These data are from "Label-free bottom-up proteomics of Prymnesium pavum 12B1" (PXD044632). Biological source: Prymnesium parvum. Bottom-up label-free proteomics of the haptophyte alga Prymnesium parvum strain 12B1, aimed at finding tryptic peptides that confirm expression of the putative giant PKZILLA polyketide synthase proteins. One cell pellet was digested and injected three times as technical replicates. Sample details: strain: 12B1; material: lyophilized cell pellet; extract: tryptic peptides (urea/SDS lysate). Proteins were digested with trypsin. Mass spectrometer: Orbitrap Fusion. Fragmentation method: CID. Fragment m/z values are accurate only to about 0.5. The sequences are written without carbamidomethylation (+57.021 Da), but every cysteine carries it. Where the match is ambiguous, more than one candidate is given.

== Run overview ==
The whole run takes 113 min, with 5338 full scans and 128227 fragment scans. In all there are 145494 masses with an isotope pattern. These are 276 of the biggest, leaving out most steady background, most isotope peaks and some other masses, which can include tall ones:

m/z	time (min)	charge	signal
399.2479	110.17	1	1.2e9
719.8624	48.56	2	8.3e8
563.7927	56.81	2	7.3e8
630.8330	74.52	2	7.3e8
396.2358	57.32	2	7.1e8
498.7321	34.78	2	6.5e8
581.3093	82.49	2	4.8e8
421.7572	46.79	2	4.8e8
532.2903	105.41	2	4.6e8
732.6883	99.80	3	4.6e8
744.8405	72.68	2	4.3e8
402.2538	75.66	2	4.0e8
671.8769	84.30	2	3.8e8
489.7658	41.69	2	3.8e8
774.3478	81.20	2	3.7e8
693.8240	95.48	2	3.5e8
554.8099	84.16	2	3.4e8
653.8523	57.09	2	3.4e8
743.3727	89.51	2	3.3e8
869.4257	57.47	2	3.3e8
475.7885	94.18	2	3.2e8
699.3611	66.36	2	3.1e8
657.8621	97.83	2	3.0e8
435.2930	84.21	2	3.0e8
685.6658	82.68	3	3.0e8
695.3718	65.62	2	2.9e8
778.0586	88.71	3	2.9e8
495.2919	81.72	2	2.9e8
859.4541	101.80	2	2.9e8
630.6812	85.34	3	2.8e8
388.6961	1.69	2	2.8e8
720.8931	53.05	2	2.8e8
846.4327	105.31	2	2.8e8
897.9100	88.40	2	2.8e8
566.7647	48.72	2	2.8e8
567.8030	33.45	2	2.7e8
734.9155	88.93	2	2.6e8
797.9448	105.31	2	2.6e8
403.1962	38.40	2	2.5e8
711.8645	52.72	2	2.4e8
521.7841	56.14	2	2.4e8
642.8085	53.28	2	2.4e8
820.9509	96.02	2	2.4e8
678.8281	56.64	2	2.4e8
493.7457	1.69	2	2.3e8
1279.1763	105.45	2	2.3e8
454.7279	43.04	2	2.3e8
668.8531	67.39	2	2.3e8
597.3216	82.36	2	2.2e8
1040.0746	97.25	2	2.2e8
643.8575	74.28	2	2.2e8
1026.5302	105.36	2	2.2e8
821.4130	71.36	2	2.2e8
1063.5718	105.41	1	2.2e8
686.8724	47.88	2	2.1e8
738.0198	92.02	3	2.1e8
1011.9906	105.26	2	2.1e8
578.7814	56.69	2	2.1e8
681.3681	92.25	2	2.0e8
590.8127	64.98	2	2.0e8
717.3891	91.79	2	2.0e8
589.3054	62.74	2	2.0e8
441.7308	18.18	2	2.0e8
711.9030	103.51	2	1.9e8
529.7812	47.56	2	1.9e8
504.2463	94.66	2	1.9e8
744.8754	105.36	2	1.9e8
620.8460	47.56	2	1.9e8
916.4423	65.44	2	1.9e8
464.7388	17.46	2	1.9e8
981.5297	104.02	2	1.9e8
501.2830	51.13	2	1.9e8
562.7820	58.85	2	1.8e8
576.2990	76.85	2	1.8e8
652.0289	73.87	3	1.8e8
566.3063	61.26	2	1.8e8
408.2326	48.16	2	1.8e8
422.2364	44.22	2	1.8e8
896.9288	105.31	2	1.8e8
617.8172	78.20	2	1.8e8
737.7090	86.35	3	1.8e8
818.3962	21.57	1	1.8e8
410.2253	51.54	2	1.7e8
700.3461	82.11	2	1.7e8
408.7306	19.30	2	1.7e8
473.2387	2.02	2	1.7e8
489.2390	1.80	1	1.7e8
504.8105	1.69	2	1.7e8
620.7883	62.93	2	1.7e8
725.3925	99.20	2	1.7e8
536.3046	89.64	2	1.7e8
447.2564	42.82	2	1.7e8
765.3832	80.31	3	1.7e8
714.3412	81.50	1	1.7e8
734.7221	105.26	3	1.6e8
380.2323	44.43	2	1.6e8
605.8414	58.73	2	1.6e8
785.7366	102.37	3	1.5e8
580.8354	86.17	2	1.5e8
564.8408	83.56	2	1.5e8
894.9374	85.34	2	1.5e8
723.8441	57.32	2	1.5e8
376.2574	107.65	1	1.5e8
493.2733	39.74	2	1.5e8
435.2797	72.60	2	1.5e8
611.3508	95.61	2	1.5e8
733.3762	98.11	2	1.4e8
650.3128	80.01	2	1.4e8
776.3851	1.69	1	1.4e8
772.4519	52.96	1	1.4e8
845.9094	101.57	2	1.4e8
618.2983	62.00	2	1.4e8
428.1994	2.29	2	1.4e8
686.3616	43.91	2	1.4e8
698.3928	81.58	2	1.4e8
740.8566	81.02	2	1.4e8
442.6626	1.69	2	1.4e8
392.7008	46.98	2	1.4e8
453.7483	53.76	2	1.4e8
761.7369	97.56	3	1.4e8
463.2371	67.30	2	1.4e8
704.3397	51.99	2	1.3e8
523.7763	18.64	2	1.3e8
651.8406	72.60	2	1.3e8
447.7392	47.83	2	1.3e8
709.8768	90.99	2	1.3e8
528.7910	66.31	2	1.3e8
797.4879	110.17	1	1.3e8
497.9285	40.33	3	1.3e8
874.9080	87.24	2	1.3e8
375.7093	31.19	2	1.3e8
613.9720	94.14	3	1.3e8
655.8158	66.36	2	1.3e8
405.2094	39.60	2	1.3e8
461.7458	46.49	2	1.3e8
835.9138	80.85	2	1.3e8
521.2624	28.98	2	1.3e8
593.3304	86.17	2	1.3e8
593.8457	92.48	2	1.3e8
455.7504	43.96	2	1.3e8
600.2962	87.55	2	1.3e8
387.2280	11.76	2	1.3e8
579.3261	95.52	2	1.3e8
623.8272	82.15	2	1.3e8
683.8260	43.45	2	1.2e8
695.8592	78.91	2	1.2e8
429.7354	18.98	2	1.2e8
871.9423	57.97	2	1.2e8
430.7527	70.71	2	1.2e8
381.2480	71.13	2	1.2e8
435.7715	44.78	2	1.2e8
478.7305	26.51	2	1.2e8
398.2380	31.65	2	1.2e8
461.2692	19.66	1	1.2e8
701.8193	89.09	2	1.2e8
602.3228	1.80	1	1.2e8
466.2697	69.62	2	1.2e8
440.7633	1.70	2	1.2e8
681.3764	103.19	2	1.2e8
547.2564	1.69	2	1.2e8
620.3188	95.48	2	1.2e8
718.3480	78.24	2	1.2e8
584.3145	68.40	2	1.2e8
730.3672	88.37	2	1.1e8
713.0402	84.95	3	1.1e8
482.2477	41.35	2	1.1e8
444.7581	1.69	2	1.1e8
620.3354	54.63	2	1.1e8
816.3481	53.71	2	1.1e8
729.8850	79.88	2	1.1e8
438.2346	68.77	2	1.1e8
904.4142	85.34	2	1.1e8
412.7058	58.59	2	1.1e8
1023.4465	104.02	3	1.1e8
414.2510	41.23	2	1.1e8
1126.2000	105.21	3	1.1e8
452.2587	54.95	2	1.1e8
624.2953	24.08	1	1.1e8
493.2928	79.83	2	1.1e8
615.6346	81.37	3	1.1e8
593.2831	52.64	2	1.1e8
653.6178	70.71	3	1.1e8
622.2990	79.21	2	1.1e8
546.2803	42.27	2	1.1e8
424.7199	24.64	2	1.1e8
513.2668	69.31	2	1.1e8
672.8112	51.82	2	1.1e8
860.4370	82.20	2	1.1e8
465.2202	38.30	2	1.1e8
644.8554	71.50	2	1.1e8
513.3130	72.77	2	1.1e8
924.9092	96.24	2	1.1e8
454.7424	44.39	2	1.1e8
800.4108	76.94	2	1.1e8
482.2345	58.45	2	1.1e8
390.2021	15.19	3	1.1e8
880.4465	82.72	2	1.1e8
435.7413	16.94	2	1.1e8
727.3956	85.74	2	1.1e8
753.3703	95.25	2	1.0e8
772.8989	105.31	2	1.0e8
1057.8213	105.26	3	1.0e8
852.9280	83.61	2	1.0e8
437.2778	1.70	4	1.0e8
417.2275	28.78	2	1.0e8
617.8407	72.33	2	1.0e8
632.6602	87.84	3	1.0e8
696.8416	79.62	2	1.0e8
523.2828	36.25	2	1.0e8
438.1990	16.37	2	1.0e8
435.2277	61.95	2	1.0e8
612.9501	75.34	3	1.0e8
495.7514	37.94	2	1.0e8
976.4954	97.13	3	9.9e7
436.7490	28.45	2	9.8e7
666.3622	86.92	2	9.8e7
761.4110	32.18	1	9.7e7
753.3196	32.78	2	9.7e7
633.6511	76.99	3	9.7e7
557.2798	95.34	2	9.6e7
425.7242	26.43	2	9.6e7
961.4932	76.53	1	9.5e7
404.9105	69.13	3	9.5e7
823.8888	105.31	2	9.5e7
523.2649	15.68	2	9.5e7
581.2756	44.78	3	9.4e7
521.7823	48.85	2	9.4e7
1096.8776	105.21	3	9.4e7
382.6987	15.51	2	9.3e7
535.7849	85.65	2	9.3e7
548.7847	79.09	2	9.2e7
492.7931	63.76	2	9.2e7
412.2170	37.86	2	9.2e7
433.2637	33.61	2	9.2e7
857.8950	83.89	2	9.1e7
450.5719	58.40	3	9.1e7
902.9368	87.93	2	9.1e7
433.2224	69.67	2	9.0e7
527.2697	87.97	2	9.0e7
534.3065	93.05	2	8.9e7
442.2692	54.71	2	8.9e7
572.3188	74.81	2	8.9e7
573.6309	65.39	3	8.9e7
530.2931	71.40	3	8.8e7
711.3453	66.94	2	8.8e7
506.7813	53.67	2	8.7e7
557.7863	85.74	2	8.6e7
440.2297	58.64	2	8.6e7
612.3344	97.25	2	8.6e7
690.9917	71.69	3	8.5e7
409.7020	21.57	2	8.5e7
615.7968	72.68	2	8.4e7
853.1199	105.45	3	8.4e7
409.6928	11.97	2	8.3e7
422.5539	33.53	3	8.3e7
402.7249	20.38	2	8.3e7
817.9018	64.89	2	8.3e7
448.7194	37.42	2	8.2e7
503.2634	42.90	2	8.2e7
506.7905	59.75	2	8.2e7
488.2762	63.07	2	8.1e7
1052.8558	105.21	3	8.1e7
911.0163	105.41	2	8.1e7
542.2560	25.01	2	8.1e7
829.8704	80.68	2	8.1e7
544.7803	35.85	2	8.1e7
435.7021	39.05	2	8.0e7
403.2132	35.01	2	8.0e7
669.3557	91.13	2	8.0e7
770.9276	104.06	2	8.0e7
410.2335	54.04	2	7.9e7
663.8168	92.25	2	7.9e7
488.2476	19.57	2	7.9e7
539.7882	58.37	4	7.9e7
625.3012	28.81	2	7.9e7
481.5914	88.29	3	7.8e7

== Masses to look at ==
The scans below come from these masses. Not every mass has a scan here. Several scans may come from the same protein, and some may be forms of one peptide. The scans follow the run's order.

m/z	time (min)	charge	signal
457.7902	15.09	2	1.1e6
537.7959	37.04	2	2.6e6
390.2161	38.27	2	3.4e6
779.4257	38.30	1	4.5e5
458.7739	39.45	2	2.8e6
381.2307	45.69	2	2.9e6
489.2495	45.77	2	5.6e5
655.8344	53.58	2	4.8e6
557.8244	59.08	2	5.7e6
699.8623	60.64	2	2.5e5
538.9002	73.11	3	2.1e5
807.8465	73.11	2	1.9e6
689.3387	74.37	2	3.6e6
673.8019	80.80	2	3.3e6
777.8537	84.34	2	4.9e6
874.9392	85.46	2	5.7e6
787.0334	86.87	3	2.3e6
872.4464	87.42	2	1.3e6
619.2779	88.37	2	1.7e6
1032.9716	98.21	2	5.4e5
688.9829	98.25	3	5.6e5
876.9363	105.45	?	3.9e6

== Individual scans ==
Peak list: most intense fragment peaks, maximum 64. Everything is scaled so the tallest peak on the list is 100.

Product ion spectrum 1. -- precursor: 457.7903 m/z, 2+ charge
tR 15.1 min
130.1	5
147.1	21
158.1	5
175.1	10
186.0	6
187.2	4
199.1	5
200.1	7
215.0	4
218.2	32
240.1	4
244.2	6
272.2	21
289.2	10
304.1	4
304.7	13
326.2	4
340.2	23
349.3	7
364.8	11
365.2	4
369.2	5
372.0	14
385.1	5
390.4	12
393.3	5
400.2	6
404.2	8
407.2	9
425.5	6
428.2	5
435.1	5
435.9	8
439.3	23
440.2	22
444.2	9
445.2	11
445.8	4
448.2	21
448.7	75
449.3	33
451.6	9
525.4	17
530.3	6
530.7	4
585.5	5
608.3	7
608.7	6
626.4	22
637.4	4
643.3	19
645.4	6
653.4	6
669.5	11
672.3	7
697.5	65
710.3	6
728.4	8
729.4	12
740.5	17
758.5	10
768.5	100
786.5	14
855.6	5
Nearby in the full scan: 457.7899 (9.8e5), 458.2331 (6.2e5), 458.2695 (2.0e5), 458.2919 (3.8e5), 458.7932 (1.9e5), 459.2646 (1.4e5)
Candidate: RIVGVTAAK
Confidence: very high
Annotation:
ion	m/z
y1	147.1
y2	218.2
y3	289.2
y4	390.4
y7	645.4
y8	758.5
b3	369.2
b5	525.4
b6	626.4
b7	697.5
b8	768.5
y1-NH3	130.1
y2-H2O	200.1
y3-NH3	272.2
a7	669.5
y8-H2O or a8	740.5
precursor-H2O(2+)	448.7

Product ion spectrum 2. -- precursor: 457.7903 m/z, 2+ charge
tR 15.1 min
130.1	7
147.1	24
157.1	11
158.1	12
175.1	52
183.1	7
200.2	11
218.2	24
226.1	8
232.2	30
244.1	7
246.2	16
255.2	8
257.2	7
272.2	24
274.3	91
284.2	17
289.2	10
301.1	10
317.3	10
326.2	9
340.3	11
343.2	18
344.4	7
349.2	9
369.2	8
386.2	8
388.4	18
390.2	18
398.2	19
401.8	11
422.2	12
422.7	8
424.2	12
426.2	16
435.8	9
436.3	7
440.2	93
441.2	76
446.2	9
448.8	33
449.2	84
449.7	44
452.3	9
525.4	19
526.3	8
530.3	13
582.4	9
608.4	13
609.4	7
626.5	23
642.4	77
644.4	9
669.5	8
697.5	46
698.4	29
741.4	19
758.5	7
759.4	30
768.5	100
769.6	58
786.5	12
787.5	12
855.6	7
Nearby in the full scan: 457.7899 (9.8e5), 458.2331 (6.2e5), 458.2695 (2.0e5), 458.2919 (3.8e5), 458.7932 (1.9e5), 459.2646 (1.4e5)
Same precursor as scan 1 and at about the same time. Recurring here: scan 1's b6, b7, b8, y1, y2, y3, y4 and y8.
Candidate: RIVGVTAAK
Confidence: very high
Annotation:
ion	m/z
y1	147.1
y2	218.2
y3	289.2
y4	390.2
y8	758.5
b3	369.2
b4	426.2
b5	525.4
b6	626.5
b7	697.5
b8	768.5
y1-NH3	130.1
y2-H2O	200.2
y3-NH3	272.2
b6-H2O	608.4
a7	669.5
precursor-H2O(2+)	449.2
b5 isotope	526.3
b8 isotope	769.6

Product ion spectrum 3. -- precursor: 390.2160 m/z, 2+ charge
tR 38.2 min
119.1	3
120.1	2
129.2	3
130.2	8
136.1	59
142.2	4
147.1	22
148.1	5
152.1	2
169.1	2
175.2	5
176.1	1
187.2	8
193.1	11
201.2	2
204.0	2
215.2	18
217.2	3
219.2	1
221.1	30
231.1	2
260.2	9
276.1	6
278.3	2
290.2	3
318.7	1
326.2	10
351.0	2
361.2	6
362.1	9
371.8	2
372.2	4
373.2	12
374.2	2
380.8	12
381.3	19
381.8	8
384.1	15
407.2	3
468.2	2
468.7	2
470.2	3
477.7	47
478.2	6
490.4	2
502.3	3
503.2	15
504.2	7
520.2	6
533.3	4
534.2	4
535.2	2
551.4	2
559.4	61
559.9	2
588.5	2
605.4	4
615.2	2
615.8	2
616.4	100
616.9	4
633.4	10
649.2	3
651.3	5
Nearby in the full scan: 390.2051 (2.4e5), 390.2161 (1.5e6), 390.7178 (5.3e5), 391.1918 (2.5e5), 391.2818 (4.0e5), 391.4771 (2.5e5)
Candidate: YGGEILK
Confidence: very high
Annotation:
ion	m/z
y1	147.1
y2	260.2
y3	373.2
y5	559.4
y6	616.4
b2	221.1
b4	407.2
b5	520.2
b6	633.4
y1-H2O	129.2
y1-NH3	130.2
a2	193.1
a6	605.4
precursor-H2O(2+)	381.3
y3 isotope	374.2

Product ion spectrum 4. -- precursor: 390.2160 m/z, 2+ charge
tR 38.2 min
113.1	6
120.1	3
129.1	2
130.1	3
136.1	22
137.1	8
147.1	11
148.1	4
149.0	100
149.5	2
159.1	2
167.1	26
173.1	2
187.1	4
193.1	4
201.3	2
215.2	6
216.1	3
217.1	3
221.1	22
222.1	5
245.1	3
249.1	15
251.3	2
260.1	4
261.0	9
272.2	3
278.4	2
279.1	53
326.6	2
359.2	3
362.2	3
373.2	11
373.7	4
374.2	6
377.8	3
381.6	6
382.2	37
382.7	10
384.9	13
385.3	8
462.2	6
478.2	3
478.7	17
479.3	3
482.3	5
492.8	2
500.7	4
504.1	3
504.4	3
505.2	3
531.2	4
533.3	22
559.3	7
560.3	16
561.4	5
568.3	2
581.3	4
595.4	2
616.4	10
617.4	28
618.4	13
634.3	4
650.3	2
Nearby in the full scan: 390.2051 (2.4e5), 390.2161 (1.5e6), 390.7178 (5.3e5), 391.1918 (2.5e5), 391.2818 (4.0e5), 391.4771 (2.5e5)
Same precursor as scan 3 and at about the same time. Shared peaks include scan 3's b2, y1, y3, y5 and y6.
Candidate: YGGEILK
Confidence: high
Annotation:
ion	m/z
y1	147.1
y3	373.2
y5	559.3
y6	616.4
b2	221.1
y1-H2O	129.1
y1-NH3	130.1
a2	193.1
precursor-NH3(2+)	382.2

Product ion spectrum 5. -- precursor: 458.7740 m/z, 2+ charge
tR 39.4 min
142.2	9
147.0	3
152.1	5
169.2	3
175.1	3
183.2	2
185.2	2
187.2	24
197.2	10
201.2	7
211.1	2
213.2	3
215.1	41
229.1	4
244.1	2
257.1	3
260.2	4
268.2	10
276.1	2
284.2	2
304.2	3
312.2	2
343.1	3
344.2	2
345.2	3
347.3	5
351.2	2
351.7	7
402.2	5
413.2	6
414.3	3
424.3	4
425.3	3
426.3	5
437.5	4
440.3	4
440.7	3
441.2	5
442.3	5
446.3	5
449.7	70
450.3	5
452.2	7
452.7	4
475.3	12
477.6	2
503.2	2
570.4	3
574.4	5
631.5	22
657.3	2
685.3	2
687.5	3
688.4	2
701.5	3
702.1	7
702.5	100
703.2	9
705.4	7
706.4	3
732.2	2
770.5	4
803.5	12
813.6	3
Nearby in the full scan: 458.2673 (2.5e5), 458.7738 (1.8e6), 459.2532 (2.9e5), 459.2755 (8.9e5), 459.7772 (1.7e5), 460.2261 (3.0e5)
Candidate: LTAGVQSLK
Confidence: very high
Annotation:
ion	m/z
y2	260.2
y3	347.3
y4	475.3
y5	574.4
y6	631.5
y7	702.5
y8	803.5
b2	215.1
b4	343.1
b5	442.3
b6	570.4
b7	657.3
b8	770.5
y7-NH3	685.3
b2-H2O	197.2
b3-H2O	268.2
b5-H2O	424.3
a2	187.2
precursor-H2O(2+)	449.7

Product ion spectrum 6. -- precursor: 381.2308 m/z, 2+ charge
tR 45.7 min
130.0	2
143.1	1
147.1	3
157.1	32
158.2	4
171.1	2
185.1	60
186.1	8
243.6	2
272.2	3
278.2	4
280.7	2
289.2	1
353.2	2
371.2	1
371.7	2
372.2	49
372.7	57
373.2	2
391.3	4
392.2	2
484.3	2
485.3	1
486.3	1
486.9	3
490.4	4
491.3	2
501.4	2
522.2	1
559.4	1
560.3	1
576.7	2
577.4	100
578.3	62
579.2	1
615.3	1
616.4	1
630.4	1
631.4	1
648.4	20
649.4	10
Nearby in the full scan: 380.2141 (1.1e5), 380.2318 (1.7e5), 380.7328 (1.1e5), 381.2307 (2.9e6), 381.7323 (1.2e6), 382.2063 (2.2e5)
Candidate: LASVLMK
Confidence: very high
Annotation:
ion	m/z
y1	147.1
y2	278.2
y3	391.3
y4	490.4
y5	577.4
y6	648.4
b2	185.1
b3	272.2
b4-H2O	353.2
a2	157.1
precursor-H2O(2+)	372.2
y6 isotope	649.4

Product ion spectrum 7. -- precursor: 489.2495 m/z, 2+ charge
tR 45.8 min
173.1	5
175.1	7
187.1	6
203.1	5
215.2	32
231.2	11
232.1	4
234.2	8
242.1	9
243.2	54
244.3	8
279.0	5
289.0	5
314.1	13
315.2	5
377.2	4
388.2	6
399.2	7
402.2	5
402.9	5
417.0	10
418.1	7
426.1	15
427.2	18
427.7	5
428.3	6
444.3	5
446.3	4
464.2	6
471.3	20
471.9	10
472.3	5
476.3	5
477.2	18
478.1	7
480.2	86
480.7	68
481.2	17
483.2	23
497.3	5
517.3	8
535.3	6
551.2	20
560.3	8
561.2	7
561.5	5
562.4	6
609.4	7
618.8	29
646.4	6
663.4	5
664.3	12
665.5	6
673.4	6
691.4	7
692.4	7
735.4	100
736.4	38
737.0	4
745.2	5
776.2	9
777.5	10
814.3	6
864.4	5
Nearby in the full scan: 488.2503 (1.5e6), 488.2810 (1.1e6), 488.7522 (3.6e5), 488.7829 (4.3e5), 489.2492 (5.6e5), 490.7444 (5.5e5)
Candidate: LEAIMDASK
Confidence: very high
Annotation:
ion	m/z
y2	234.2
y5	551.2
y6	664.3
y7	735.4
y8	864.4
b2	243.2
b3	314.1
b4	427.2
b6	673.4
y4-H2O	402.2
y6-H2O	646.4
a2	215.2
precursor-H2O(2+)	480.2
y6 isotope	665.5
y7 isotope	736.4

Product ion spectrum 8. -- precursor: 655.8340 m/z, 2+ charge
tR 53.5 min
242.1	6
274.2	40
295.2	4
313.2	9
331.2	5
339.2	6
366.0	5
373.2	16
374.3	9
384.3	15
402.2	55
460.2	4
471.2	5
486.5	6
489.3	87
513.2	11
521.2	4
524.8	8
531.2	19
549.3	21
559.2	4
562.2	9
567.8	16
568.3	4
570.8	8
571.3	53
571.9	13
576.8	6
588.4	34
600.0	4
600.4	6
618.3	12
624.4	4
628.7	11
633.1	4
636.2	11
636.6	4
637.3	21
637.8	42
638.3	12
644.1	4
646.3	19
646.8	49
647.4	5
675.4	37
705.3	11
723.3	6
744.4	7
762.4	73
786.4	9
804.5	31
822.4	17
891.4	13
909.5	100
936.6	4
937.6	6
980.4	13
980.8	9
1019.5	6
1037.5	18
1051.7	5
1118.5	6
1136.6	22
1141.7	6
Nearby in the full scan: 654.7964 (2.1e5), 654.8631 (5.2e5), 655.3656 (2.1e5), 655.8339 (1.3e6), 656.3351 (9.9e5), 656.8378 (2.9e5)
Candidate: ASTAAFSSVSQVR
Confidence: very high
Annotation:
ion	m/z
y2	274.2
y4	489.3
y5	588.4
y6	675.4
y7	762.4
y8	909.5
y9	980.4
y10	1051.7
y11(2+)	576.8
b4	331.2
b6	549.3
b8	723.3
b9	822.4
b11	1037.5
b12	1136.6
y5-NH3	571.3
y7-H2O	744.4
b3-H2O	242.1
b4-H2O	313.2
b6-H2O	531.2
b7-H2O	618.3
b8-H2O	705.3
b9-H2O	804.5
b10-H2O	891.4
b11-H2O	1019.5
b12-H2O	1118.5
a6	521.2
y3-H2O or b5-H2O	384.3
y3 or b5	402.2
precursor-H2O(2+)	646.8

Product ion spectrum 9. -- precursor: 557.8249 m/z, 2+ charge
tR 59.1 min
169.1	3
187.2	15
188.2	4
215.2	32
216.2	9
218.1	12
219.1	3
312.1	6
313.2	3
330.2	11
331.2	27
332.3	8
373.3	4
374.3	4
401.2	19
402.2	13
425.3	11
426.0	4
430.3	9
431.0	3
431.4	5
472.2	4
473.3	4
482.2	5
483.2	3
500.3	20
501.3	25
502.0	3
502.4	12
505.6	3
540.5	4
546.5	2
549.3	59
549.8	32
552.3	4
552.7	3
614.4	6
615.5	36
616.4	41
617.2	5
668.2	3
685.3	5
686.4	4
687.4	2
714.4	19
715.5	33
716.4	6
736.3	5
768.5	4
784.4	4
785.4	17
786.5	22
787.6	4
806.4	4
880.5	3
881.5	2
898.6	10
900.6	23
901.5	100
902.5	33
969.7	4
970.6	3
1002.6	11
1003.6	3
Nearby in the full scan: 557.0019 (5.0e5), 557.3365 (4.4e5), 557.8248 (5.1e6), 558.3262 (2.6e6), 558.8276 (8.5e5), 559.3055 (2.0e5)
Candidate: LTDAVNAVIAK
Confidence: very high
Annotation:
ion	m/z
y2	218.1
y3	331.2
y4	430.3
y5	501.3
y6	615.5
y7	714.4
y8	785.4
y9	900.6
b2	215.2
b3	330.2
b4	401.2
b5	500.3
b6	614.4
b7	685.3
b8	784.4
y8-NH3	768.5
b3-H2O	312.1
b5-H2O	482.2
b7-NH3	668.2
b9-NH3	880.5
a2	187.2
a4	373.3
precursor-H2O(2+)	549.3
precursor-NH3(2+)	549.8

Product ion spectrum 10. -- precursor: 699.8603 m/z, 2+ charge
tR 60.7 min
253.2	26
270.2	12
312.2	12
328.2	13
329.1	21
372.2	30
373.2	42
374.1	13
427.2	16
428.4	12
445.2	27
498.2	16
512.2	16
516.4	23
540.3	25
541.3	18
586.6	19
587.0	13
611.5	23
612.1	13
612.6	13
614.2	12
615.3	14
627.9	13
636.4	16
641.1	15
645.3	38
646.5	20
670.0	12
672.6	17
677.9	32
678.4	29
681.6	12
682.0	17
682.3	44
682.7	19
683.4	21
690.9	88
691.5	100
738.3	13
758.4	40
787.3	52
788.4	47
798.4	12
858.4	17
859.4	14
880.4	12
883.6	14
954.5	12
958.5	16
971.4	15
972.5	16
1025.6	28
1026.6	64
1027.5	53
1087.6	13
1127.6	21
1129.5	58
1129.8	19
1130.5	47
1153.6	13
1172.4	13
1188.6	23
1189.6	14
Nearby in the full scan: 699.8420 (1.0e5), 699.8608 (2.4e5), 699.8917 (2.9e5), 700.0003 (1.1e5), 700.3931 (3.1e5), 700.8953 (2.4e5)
Candidate: PLTEAELEAAQAR
Confidence: very high
Annotation:
ion	m/z
y4	445.2
y5	516.4
y6	645.3
y7	758.4
y9	958.5
y10	1087.6
y11	1188.6
b3	312.2
b5	512.2
b8	883.6
b9	954.5
b10	1025.6
b11	1153.6
y4-H2O	427.2
precursor-H2O(2+)	690.9
y6 isotope	646.5
y11 isotope	1189.6

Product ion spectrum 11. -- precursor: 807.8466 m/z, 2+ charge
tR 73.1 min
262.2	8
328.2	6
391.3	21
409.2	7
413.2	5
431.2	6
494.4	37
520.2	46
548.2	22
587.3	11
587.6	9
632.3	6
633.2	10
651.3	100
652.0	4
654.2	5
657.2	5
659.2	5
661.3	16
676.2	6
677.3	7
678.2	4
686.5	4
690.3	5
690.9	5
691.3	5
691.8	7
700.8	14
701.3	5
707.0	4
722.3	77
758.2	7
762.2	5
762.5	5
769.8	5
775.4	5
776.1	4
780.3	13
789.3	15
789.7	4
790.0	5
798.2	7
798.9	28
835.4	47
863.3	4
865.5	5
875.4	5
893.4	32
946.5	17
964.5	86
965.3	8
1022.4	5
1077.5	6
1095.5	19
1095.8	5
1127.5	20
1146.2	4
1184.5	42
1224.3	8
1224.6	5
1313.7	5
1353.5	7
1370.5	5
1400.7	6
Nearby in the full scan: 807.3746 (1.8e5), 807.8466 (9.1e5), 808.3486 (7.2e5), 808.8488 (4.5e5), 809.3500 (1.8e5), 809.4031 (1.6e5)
Candidate: VDSEGYELAMEESR
Confidence: very high
Annotation:
ion	m/z
y2	262.2
y3	391.3
y4	520.2
y6	722.3
y7	835.4
y8	964.5
y9	1127.5
y10	1184.5
y11	1313.7
y12	1400.7
y12(2+)	700.8
b4	431.2
b7	780.3
b8	893.4
b10	1095.5
b11	1224.6
b12	1353.5
b4-H2O	413.2
b6-H2O	633.2
b8-H2O	875.4
b10-H2O	1077.5
y5 or b6	651.3
y8-H2O or b9-H2O	946.5
precursor-H2O(2+)	798.9

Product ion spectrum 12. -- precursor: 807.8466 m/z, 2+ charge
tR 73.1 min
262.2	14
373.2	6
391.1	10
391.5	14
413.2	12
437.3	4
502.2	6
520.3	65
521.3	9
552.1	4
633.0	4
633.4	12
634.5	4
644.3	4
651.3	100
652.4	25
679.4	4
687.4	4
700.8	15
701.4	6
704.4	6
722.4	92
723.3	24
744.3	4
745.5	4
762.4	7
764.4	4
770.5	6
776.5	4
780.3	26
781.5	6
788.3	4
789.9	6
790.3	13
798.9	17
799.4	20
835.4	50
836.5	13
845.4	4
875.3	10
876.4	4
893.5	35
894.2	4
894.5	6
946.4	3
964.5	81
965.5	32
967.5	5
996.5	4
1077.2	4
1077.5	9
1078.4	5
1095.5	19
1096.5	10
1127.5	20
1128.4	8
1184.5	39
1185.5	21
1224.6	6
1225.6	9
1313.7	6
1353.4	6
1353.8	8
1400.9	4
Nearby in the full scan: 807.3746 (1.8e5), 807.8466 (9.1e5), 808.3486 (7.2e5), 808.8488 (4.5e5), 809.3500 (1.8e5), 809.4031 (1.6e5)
Same precursor as scan 11 and at about the same time. The peaks in common include scan 11's y4, y6, y7, y8, y9, y10, y11 and y12(2+).
Candidate: VDSEGYELAMEESR
Confidence: very high
Annotation:
ion	m/z
y2	262.2
y3	391.1
y4	520.3
y6	722.4
y7	835.4
y8	964.5
y9	1127.5
y10	1184.5
y11	1313.7
y12(2+)	700.8
b7	780.3
b8	893.5
b10	1095.5
b11	1224.6
y3-H2O	373.2
y4-H2O	502.2
y6-H2O	704.4
b4-H2O	413.2
b7-H2O	762.4
b8-H2O	875.3
b10-H2O	1077.5
b6-H2O or y5-H2O	633.4
y5 or b6	651.3
precursor-H2O(2+)	798.9
y4 isotope	521.3
y6 isotope	723.3
y7 isotope	836.5
y8 isotope	965.5
b10-H2O isotope	1078.4
b10 isotope	1096.5
y9 isotope	1128.4
y10 isotope	1185.5

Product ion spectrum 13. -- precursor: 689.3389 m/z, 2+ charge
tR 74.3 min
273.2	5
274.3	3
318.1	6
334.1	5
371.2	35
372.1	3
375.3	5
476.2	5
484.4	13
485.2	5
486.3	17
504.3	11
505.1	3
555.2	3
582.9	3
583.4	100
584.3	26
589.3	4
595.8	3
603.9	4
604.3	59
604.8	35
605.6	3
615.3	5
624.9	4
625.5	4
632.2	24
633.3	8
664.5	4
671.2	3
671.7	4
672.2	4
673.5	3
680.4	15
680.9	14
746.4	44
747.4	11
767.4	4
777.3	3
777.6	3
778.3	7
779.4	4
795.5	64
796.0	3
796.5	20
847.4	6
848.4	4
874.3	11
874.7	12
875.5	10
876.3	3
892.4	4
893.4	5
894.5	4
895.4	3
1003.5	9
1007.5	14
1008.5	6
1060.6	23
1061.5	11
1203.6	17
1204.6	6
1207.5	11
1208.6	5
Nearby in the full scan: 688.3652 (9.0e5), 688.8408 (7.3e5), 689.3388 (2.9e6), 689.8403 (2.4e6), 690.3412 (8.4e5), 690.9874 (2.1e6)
Candidate: AVFGEQYPDPVR
Confidence: very high
Annotation:
ion	m/z
y3	371.2
y5	583.4
y6	746.4
y7	874.7
y8	1003.5
y9	1060.6
y10	1207.5
y10(2+)	604.3
b3	318.1
b4	375.3
b5	504.3
b6	632.2
b7	795.5
b8	892.4
b9	1007.5
b11	1203.6
b6-NH3	615.3
b7-H2O	777.3
b7-NH3	778.3
a5	476.2
a7	767.4
y4 or b5-H2O	486.3
precursor-H2O(2+)	680.4
y3 isotope	372.1
b5 isotope	505.1
y5 isotope	584.3
b6 isotope	633.3
y6 isotope	747.4
b7-NH3 isotope	779.4
b9 isotope	1008.5
y9 isotope	1061.5
b11 isotope	1204.6
y10 isotope	1208.6

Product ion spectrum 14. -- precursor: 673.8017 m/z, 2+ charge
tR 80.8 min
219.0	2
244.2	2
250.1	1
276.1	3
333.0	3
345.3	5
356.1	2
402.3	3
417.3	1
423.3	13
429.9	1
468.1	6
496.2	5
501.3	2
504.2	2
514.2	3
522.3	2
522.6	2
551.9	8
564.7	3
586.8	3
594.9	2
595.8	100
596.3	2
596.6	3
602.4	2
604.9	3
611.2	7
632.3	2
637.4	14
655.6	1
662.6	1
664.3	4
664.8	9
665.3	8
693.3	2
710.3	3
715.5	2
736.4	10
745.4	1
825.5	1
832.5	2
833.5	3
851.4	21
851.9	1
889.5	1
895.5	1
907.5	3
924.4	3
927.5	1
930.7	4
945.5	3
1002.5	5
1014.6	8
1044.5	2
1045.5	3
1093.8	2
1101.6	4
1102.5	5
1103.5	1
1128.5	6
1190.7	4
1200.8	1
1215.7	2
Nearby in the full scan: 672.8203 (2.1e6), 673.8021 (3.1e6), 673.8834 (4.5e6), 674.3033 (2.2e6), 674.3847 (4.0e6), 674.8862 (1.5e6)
Candidate: MSNYDVDVFTR
Confidence: very high
Annotation:
ion	m/z
y2	276.1
y3	423.3
y4	522.3
y5	637.4
y6	736.4
y7	851.4
y8	1014.6
y9	1128.5
y9(2+)	564.7
b3	333.0
b4	496.2
b5	611.2
b6	710.3
b8	924.4
y7-H2O	833.5
b8-NH3	907.5
a4	468.1
precursor-H2O(2+)	664.8

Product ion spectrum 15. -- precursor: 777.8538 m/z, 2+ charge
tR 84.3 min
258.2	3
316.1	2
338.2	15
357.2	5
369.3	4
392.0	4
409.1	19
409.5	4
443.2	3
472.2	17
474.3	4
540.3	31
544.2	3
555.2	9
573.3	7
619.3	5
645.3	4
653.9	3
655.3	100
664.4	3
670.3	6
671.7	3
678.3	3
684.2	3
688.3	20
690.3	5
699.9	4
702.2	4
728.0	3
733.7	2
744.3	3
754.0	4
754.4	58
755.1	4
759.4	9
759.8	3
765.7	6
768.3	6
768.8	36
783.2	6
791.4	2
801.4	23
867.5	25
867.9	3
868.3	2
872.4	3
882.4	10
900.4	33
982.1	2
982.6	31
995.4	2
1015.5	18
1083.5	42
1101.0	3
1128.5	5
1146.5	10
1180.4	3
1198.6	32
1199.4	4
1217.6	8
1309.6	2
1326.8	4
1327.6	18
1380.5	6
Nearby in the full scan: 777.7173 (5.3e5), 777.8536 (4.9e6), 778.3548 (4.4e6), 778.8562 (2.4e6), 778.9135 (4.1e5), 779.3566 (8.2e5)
Candidate: VGAEDTDLVDMAYR
Confidence: very high
Annotation:
ion	m/z
y2	338.2
y3	409.1
y4	540.3
y5	655.3
y6	754.4
y7	867.5
y8	982.6
y9	1083.5
y10	1198.6
y11	1327.6
y11(2+)	664.4
y12(2+)	699.9
b4	357.2
b5	472.2
b6	573.3
b7	688.3
b8	801.4
b9	900.4
b10	1015.5
b11	1146.5
b12	1217.6
y11-H2O	1309.6
b6-H2O	555.2
b7-H2O	670.3
b9-H2O	882.4
b11-H2O	1128.5
precursor-H2O(2+)	768.8
y10 isotope	1199.4

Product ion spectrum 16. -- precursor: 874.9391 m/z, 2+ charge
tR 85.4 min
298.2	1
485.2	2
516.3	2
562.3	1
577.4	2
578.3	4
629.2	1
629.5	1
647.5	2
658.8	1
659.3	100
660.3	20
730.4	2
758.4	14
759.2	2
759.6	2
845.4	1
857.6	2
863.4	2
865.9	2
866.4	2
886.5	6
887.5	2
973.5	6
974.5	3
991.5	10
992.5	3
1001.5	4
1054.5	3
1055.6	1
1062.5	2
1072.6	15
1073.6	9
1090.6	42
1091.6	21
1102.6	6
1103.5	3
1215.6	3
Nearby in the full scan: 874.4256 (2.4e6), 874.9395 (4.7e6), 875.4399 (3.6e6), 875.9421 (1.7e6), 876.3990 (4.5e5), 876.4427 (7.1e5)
Candidate: TLTFAITDGAVPSNEGR
Confidence: high
Annotation:
ion	m/z
y5	562.3
y6	659.3
y7	758.4
y9	886.5
y10	1001.5
y11	1102.6
y12	1215.6
b6	647.5
b8	863.4
b10	991.5
b11	1090.6
b3-H2O	298.2
b5-H2O	516.3
b8-H2O	845.4
b10-H2O	973.5
b11-H2O	1072.6
precursor-H2O(2+)	865.9
y6 isotope	660.3
y9 isotope	887.5
b10 isotope	992.5
b11-H2O isotope	1073.6
b11 isotope	1091.6
y11 isotope	1103.5

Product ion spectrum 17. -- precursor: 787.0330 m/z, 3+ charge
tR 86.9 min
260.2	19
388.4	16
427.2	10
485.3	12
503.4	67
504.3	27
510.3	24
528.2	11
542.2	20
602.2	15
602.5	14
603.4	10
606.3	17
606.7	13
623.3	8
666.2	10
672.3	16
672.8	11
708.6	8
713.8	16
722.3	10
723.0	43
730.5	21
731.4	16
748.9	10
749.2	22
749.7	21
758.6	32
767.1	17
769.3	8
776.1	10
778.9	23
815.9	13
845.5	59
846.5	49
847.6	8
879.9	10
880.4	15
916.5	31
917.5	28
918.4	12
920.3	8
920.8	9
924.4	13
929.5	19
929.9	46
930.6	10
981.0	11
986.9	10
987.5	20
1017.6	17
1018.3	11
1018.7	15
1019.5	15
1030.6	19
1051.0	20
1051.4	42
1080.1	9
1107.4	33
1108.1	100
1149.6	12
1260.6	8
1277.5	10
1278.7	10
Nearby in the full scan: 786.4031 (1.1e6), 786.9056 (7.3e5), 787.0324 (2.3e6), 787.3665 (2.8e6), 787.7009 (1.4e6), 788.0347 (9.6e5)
Candidate: AGGHFGDQQAIEMTADQVDQLK
Confidence: very high
Annotation:
ion	m/z
y2	260.2
y3	388.4
y4	503.4
y5	602.5
y6	730.5
y7	845.5
y8	916.5
y9	1017.6
y11	1277.5
b12(2+)	606.3
b14(2+)	722.3
b21(2+)	1107.4
y11-NH3	1260.6
b9-H2O	880.4
b15-H2O(2+)	748.9
b10(2+) or y4-H2O	485.3
y4 isotope	504.3

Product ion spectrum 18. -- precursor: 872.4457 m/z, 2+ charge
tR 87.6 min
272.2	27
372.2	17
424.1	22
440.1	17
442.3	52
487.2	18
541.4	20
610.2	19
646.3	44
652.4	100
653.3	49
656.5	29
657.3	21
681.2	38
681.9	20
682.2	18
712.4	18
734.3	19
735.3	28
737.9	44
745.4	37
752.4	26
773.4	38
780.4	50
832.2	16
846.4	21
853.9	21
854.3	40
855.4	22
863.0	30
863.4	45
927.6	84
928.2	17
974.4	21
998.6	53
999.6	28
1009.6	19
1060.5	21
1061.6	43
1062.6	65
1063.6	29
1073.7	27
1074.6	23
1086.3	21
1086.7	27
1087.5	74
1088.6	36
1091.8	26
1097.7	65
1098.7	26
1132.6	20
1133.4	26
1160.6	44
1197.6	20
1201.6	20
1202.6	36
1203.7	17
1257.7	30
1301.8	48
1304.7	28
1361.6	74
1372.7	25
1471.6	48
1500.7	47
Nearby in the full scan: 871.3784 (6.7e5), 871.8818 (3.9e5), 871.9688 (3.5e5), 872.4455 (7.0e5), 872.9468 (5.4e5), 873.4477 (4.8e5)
Candidate: VVAIGGSSVQDMLDQPK
Confidence: very high
Annotation:
ion	m/z
y3	372.2
y4	487.2
y7	846.4
y8	974.4
y9	1073.7
y10	1160.6
y12	1304.7
y13	1361.6
y14(2+)	737.9
y15(2+)	773.4
b5	440.1
b13	1257.7
b14	1372.7
b15	1500.7
b9-H2O	752.4
precursor-H2O(2+)	863.4
y9 isotope	1074.6

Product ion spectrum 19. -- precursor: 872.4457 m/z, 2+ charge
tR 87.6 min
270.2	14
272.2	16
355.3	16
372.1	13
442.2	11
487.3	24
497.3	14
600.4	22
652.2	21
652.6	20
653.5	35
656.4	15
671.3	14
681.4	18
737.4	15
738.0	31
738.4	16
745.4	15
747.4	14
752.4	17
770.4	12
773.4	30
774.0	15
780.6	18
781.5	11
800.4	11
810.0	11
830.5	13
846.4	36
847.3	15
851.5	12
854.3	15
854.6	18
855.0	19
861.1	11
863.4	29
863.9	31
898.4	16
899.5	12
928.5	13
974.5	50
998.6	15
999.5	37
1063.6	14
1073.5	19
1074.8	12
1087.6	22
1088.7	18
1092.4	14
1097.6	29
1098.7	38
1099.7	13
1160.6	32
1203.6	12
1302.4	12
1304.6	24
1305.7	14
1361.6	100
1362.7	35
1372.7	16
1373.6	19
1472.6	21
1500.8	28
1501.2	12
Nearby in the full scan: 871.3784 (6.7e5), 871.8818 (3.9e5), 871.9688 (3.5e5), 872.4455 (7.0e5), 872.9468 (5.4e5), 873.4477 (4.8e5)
Same precursor as scan 18 and at about the same time. Shared peaks include that scan's y7, y8, y9, y10, y12, y13, y14(2+) and y15(2+).
Candidate: VVAIGGSSVQDMLDQPK
Confidence: very high
Annotation:
ion	m/z
y3	372.1
y4	487.3
y5	600.4
y7	846.4
y8	974.5
y9	1073.5
y10	1160.6
y12	1304.6
y13	1361.6
y13(2+)	681.4
y14(2+)	738.0
y15(2+)	773.4
b3	270.2
b6	497.3
b8	671.3
b9	770.4
b10	898.4
b14	1372.7
b15	1500.8
b9-H2O	752.4
a4	355.3
precursor-H2O(2+)	863.9
y7 isotope	847.3
b10 isotope	899.5
y12 isotope	1305.7
y13 isotope	1362.7

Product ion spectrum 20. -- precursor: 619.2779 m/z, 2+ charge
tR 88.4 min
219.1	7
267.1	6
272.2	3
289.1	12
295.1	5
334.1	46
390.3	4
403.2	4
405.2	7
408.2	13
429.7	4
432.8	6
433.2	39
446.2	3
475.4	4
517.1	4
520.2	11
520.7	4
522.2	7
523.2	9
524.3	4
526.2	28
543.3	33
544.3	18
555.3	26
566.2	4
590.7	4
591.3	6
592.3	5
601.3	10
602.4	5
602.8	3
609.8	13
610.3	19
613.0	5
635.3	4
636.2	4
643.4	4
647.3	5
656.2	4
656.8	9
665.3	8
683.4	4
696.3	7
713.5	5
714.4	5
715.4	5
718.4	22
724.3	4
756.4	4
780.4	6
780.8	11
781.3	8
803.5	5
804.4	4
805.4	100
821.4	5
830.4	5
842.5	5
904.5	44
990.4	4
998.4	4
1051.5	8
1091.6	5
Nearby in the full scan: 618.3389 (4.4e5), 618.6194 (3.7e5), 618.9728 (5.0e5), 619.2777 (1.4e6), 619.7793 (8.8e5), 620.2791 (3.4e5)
Candidate: DAFVSYFCTK
Confidence: very high
Annotation:
ion	m/z
y3	408.2
y4	555.3
y5	718.4
y6	805.4
y6(2+)	403.2
y7	904.5
y8	1051.5
y8(2+)	526.2
b3	334.1
b4	433.2
b5	520.2
b6	683.4
b7	830.4
b8	990.4
b9	1091.6
y3-H2O	390.3
b6-H2O	665.3
a4	405.2
precursor-H2O(2+)	610.3

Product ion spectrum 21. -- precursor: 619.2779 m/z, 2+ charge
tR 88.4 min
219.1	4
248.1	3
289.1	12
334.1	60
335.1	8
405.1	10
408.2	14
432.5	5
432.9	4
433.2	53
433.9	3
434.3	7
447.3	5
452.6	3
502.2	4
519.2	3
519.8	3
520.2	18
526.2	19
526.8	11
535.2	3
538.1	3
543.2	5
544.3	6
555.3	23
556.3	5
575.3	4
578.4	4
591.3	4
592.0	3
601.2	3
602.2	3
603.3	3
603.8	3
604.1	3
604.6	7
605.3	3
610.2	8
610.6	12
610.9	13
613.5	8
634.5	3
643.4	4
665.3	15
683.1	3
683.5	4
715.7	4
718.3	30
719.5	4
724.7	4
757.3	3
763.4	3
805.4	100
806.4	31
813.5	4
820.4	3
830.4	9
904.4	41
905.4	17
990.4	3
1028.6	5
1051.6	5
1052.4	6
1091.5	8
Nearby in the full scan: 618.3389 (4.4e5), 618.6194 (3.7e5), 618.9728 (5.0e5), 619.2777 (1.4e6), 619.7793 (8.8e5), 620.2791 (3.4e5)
The same precursor as scan 20 and at about the same time. Recurring here: that scan's b9, y3, y4, y5, y6, y7, y8 and y8(2+).
Candidate: DAFVSYFCTK
Confidence: very high
Annotation:
ion	m/z
y2	248.1
y3	408.2
y4	555.3
y5	718.3
y6	805.4
y7	904.4
y8	1051.6
y8(2+)	526.2
b3	334.1
b4	433.2
b5	520.2
b7	830.4
b8	990.4
b9	1091.5
b5-H2O	502.2
b6-H2O	665.3
a4	405.1
precursor-H2O(2+)	610.6
y4 isotope	556.3
y6 isotope	806.4
y7 isotope	905.4

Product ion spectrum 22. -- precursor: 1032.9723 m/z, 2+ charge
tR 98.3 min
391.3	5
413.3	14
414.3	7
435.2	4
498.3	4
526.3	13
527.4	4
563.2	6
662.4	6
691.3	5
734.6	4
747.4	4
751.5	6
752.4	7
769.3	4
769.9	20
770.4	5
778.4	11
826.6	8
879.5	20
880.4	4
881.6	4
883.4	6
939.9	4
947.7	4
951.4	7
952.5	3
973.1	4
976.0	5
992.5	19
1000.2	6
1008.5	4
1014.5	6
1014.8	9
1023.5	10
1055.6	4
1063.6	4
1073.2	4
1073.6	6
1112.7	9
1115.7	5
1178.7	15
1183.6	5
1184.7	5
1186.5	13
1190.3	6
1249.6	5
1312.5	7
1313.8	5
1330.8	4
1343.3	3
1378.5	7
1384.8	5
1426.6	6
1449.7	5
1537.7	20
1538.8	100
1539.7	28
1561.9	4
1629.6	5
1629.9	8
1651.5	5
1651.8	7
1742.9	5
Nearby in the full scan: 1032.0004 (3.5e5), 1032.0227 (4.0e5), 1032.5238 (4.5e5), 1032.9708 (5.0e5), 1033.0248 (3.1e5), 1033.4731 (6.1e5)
Candidate: GGGSVEEAEAWITSNSVSER
Confidence: very high
Annotation:
ion	m/z
y3	391.3
y6	691.3
y7	778.4
y8	879.5
y9	992.5
y10	1178.7
y11	1249.6
y12	1378.5
y13	1449.7
y18(2+)	976.0
b11	1073.6
b12	1186.5
b11-H2O	1055.6
y8 isotope	880.4

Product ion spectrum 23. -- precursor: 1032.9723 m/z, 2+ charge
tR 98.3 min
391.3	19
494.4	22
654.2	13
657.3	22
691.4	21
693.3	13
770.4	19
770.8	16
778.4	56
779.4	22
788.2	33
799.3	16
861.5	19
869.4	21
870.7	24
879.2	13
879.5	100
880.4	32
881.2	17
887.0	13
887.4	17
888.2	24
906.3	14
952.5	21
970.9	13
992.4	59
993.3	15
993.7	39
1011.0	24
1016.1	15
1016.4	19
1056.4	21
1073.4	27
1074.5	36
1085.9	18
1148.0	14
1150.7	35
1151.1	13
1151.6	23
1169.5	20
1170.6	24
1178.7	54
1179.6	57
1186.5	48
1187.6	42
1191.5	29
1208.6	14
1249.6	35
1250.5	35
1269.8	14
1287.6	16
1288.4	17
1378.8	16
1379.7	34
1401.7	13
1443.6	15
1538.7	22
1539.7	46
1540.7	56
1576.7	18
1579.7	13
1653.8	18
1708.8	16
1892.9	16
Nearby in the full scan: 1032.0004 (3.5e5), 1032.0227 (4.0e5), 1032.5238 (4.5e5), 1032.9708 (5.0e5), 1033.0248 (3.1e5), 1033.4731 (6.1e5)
The same precursor as scan 22 and at about the same time. The peaks in common include scan 22's y3, y6, y7, y8, y9, y10, y11 and y12.
Candidate: GGGSVEEAEAWITSNSVSER
Confidence: high
Annotation:
ion	m/z
y3	391.3
y6	691.4
y7	778.4
y8	879.5
y9	992.4
y10	1178.7
y11	1249.6
y12	1378.8
b10	887.4
b11	1073.4
b12	1186.5
b13	1287.6
y8-H2O	861.5
b10-H2O	869.4
y7 isotope	779.4
y8 isotope	880.4
y9 isotope	993.3
b12 isotope	1187.6

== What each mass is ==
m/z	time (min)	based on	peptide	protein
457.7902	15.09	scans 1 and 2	RIVGVTAAK	Alanine--tRNA ligase (A0AB34JSZ8)
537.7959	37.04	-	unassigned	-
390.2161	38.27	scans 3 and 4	YGGEILK	Alanine--tRNA ligase (A0AB34JSZ8)
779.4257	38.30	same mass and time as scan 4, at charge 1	YGGEILK	Alanine--tRNA ligase (A0AB34JSZ8)
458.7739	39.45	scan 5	LTAGVQSLK	Alanine--tRNA ligase (A0AB34JSZ8)
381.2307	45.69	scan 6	LASVLMK	Alanine--tRNA ligase (A0AB34JSZ8)
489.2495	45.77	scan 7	LEAIMDASK	Alanine--tRNA ligase (A0AB34JSZ8)
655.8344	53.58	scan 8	ASTAAFSSVSQVR	Alanine--tRNA ligase (A0AB34JSZ8)
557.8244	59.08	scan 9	LTDAVNAVIAK	Alanine--tRNA ligase (A0AB34JSZ8)
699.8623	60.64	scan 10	PLTEAELEAAQAR	Alanine--tRNA ligase (A0AB34JSZ8)
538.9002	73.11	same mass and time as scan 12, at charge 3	VDSEGYELAMEESR	Alanine--tRNA ligase (A0AB34JSZ8)
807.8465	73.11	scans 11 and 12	VDSEGYELAMEESR	Alanine--tRNA ligase (A0AB34JSZ8)
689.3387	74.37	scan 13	AVFGEQYPDPVR	Alanine--tRNA ligase (A0AB34JSZ8)
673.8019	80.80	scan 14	MSNYDVDVFTR	Alanine--tRNA ligase (A0AB34JSZ8)
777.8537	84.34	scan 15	VGAEDTDLVDMAYR	Alanine--tRNA ligase (A0AB34JSZ8)
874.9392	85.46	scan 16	TLTFAITDGAVPSNEGR	Alanine--tRNA ligase (A0AB34JSZ8)
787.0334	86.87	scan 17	AGGHFGDQQAIEMTADQVDQLK	Alanine--tRNA ligase (A0AB34JSZ8)
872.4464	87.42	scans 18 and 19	VVAIGGSSVQDMLDQPK	Alanine--tRNA ligase (A0AB34JSZ8)
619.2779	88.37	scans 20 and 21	DAFVSYFCTK	Alanine--tRNA ligase (A0AB34JSZ8)
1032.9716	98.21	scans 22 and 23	GGGSVEEAEAWITSNSVSER	Alanine--tRNA ligase (A0AB34JSZ8)
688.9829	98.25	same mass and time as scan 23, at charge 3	GGGSVEEAEAWITSNSVSER	Alanine--tRNA ligase (A0AB34JSZ8)
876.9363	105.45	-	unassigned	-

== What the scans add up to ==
- Scans 1, 2, 3, 4, 5, 6, 7, 8, 9, 10, 11, 12, 13, 14, 15, 16, 17, 18, 19, 20, 21, 22 and 23: 17 peptides of Alanine--tRNA ligase (AB1Y20_018732, A0AB34JSZ8). These scans cover residues 5-35, 112-134, 360-366, 368-378, 397-410, 418-434, 448-454, 550-563, 568-589, 618-626, 751-763, 792-820, 860-868 and 918-926 of its 1061 residues.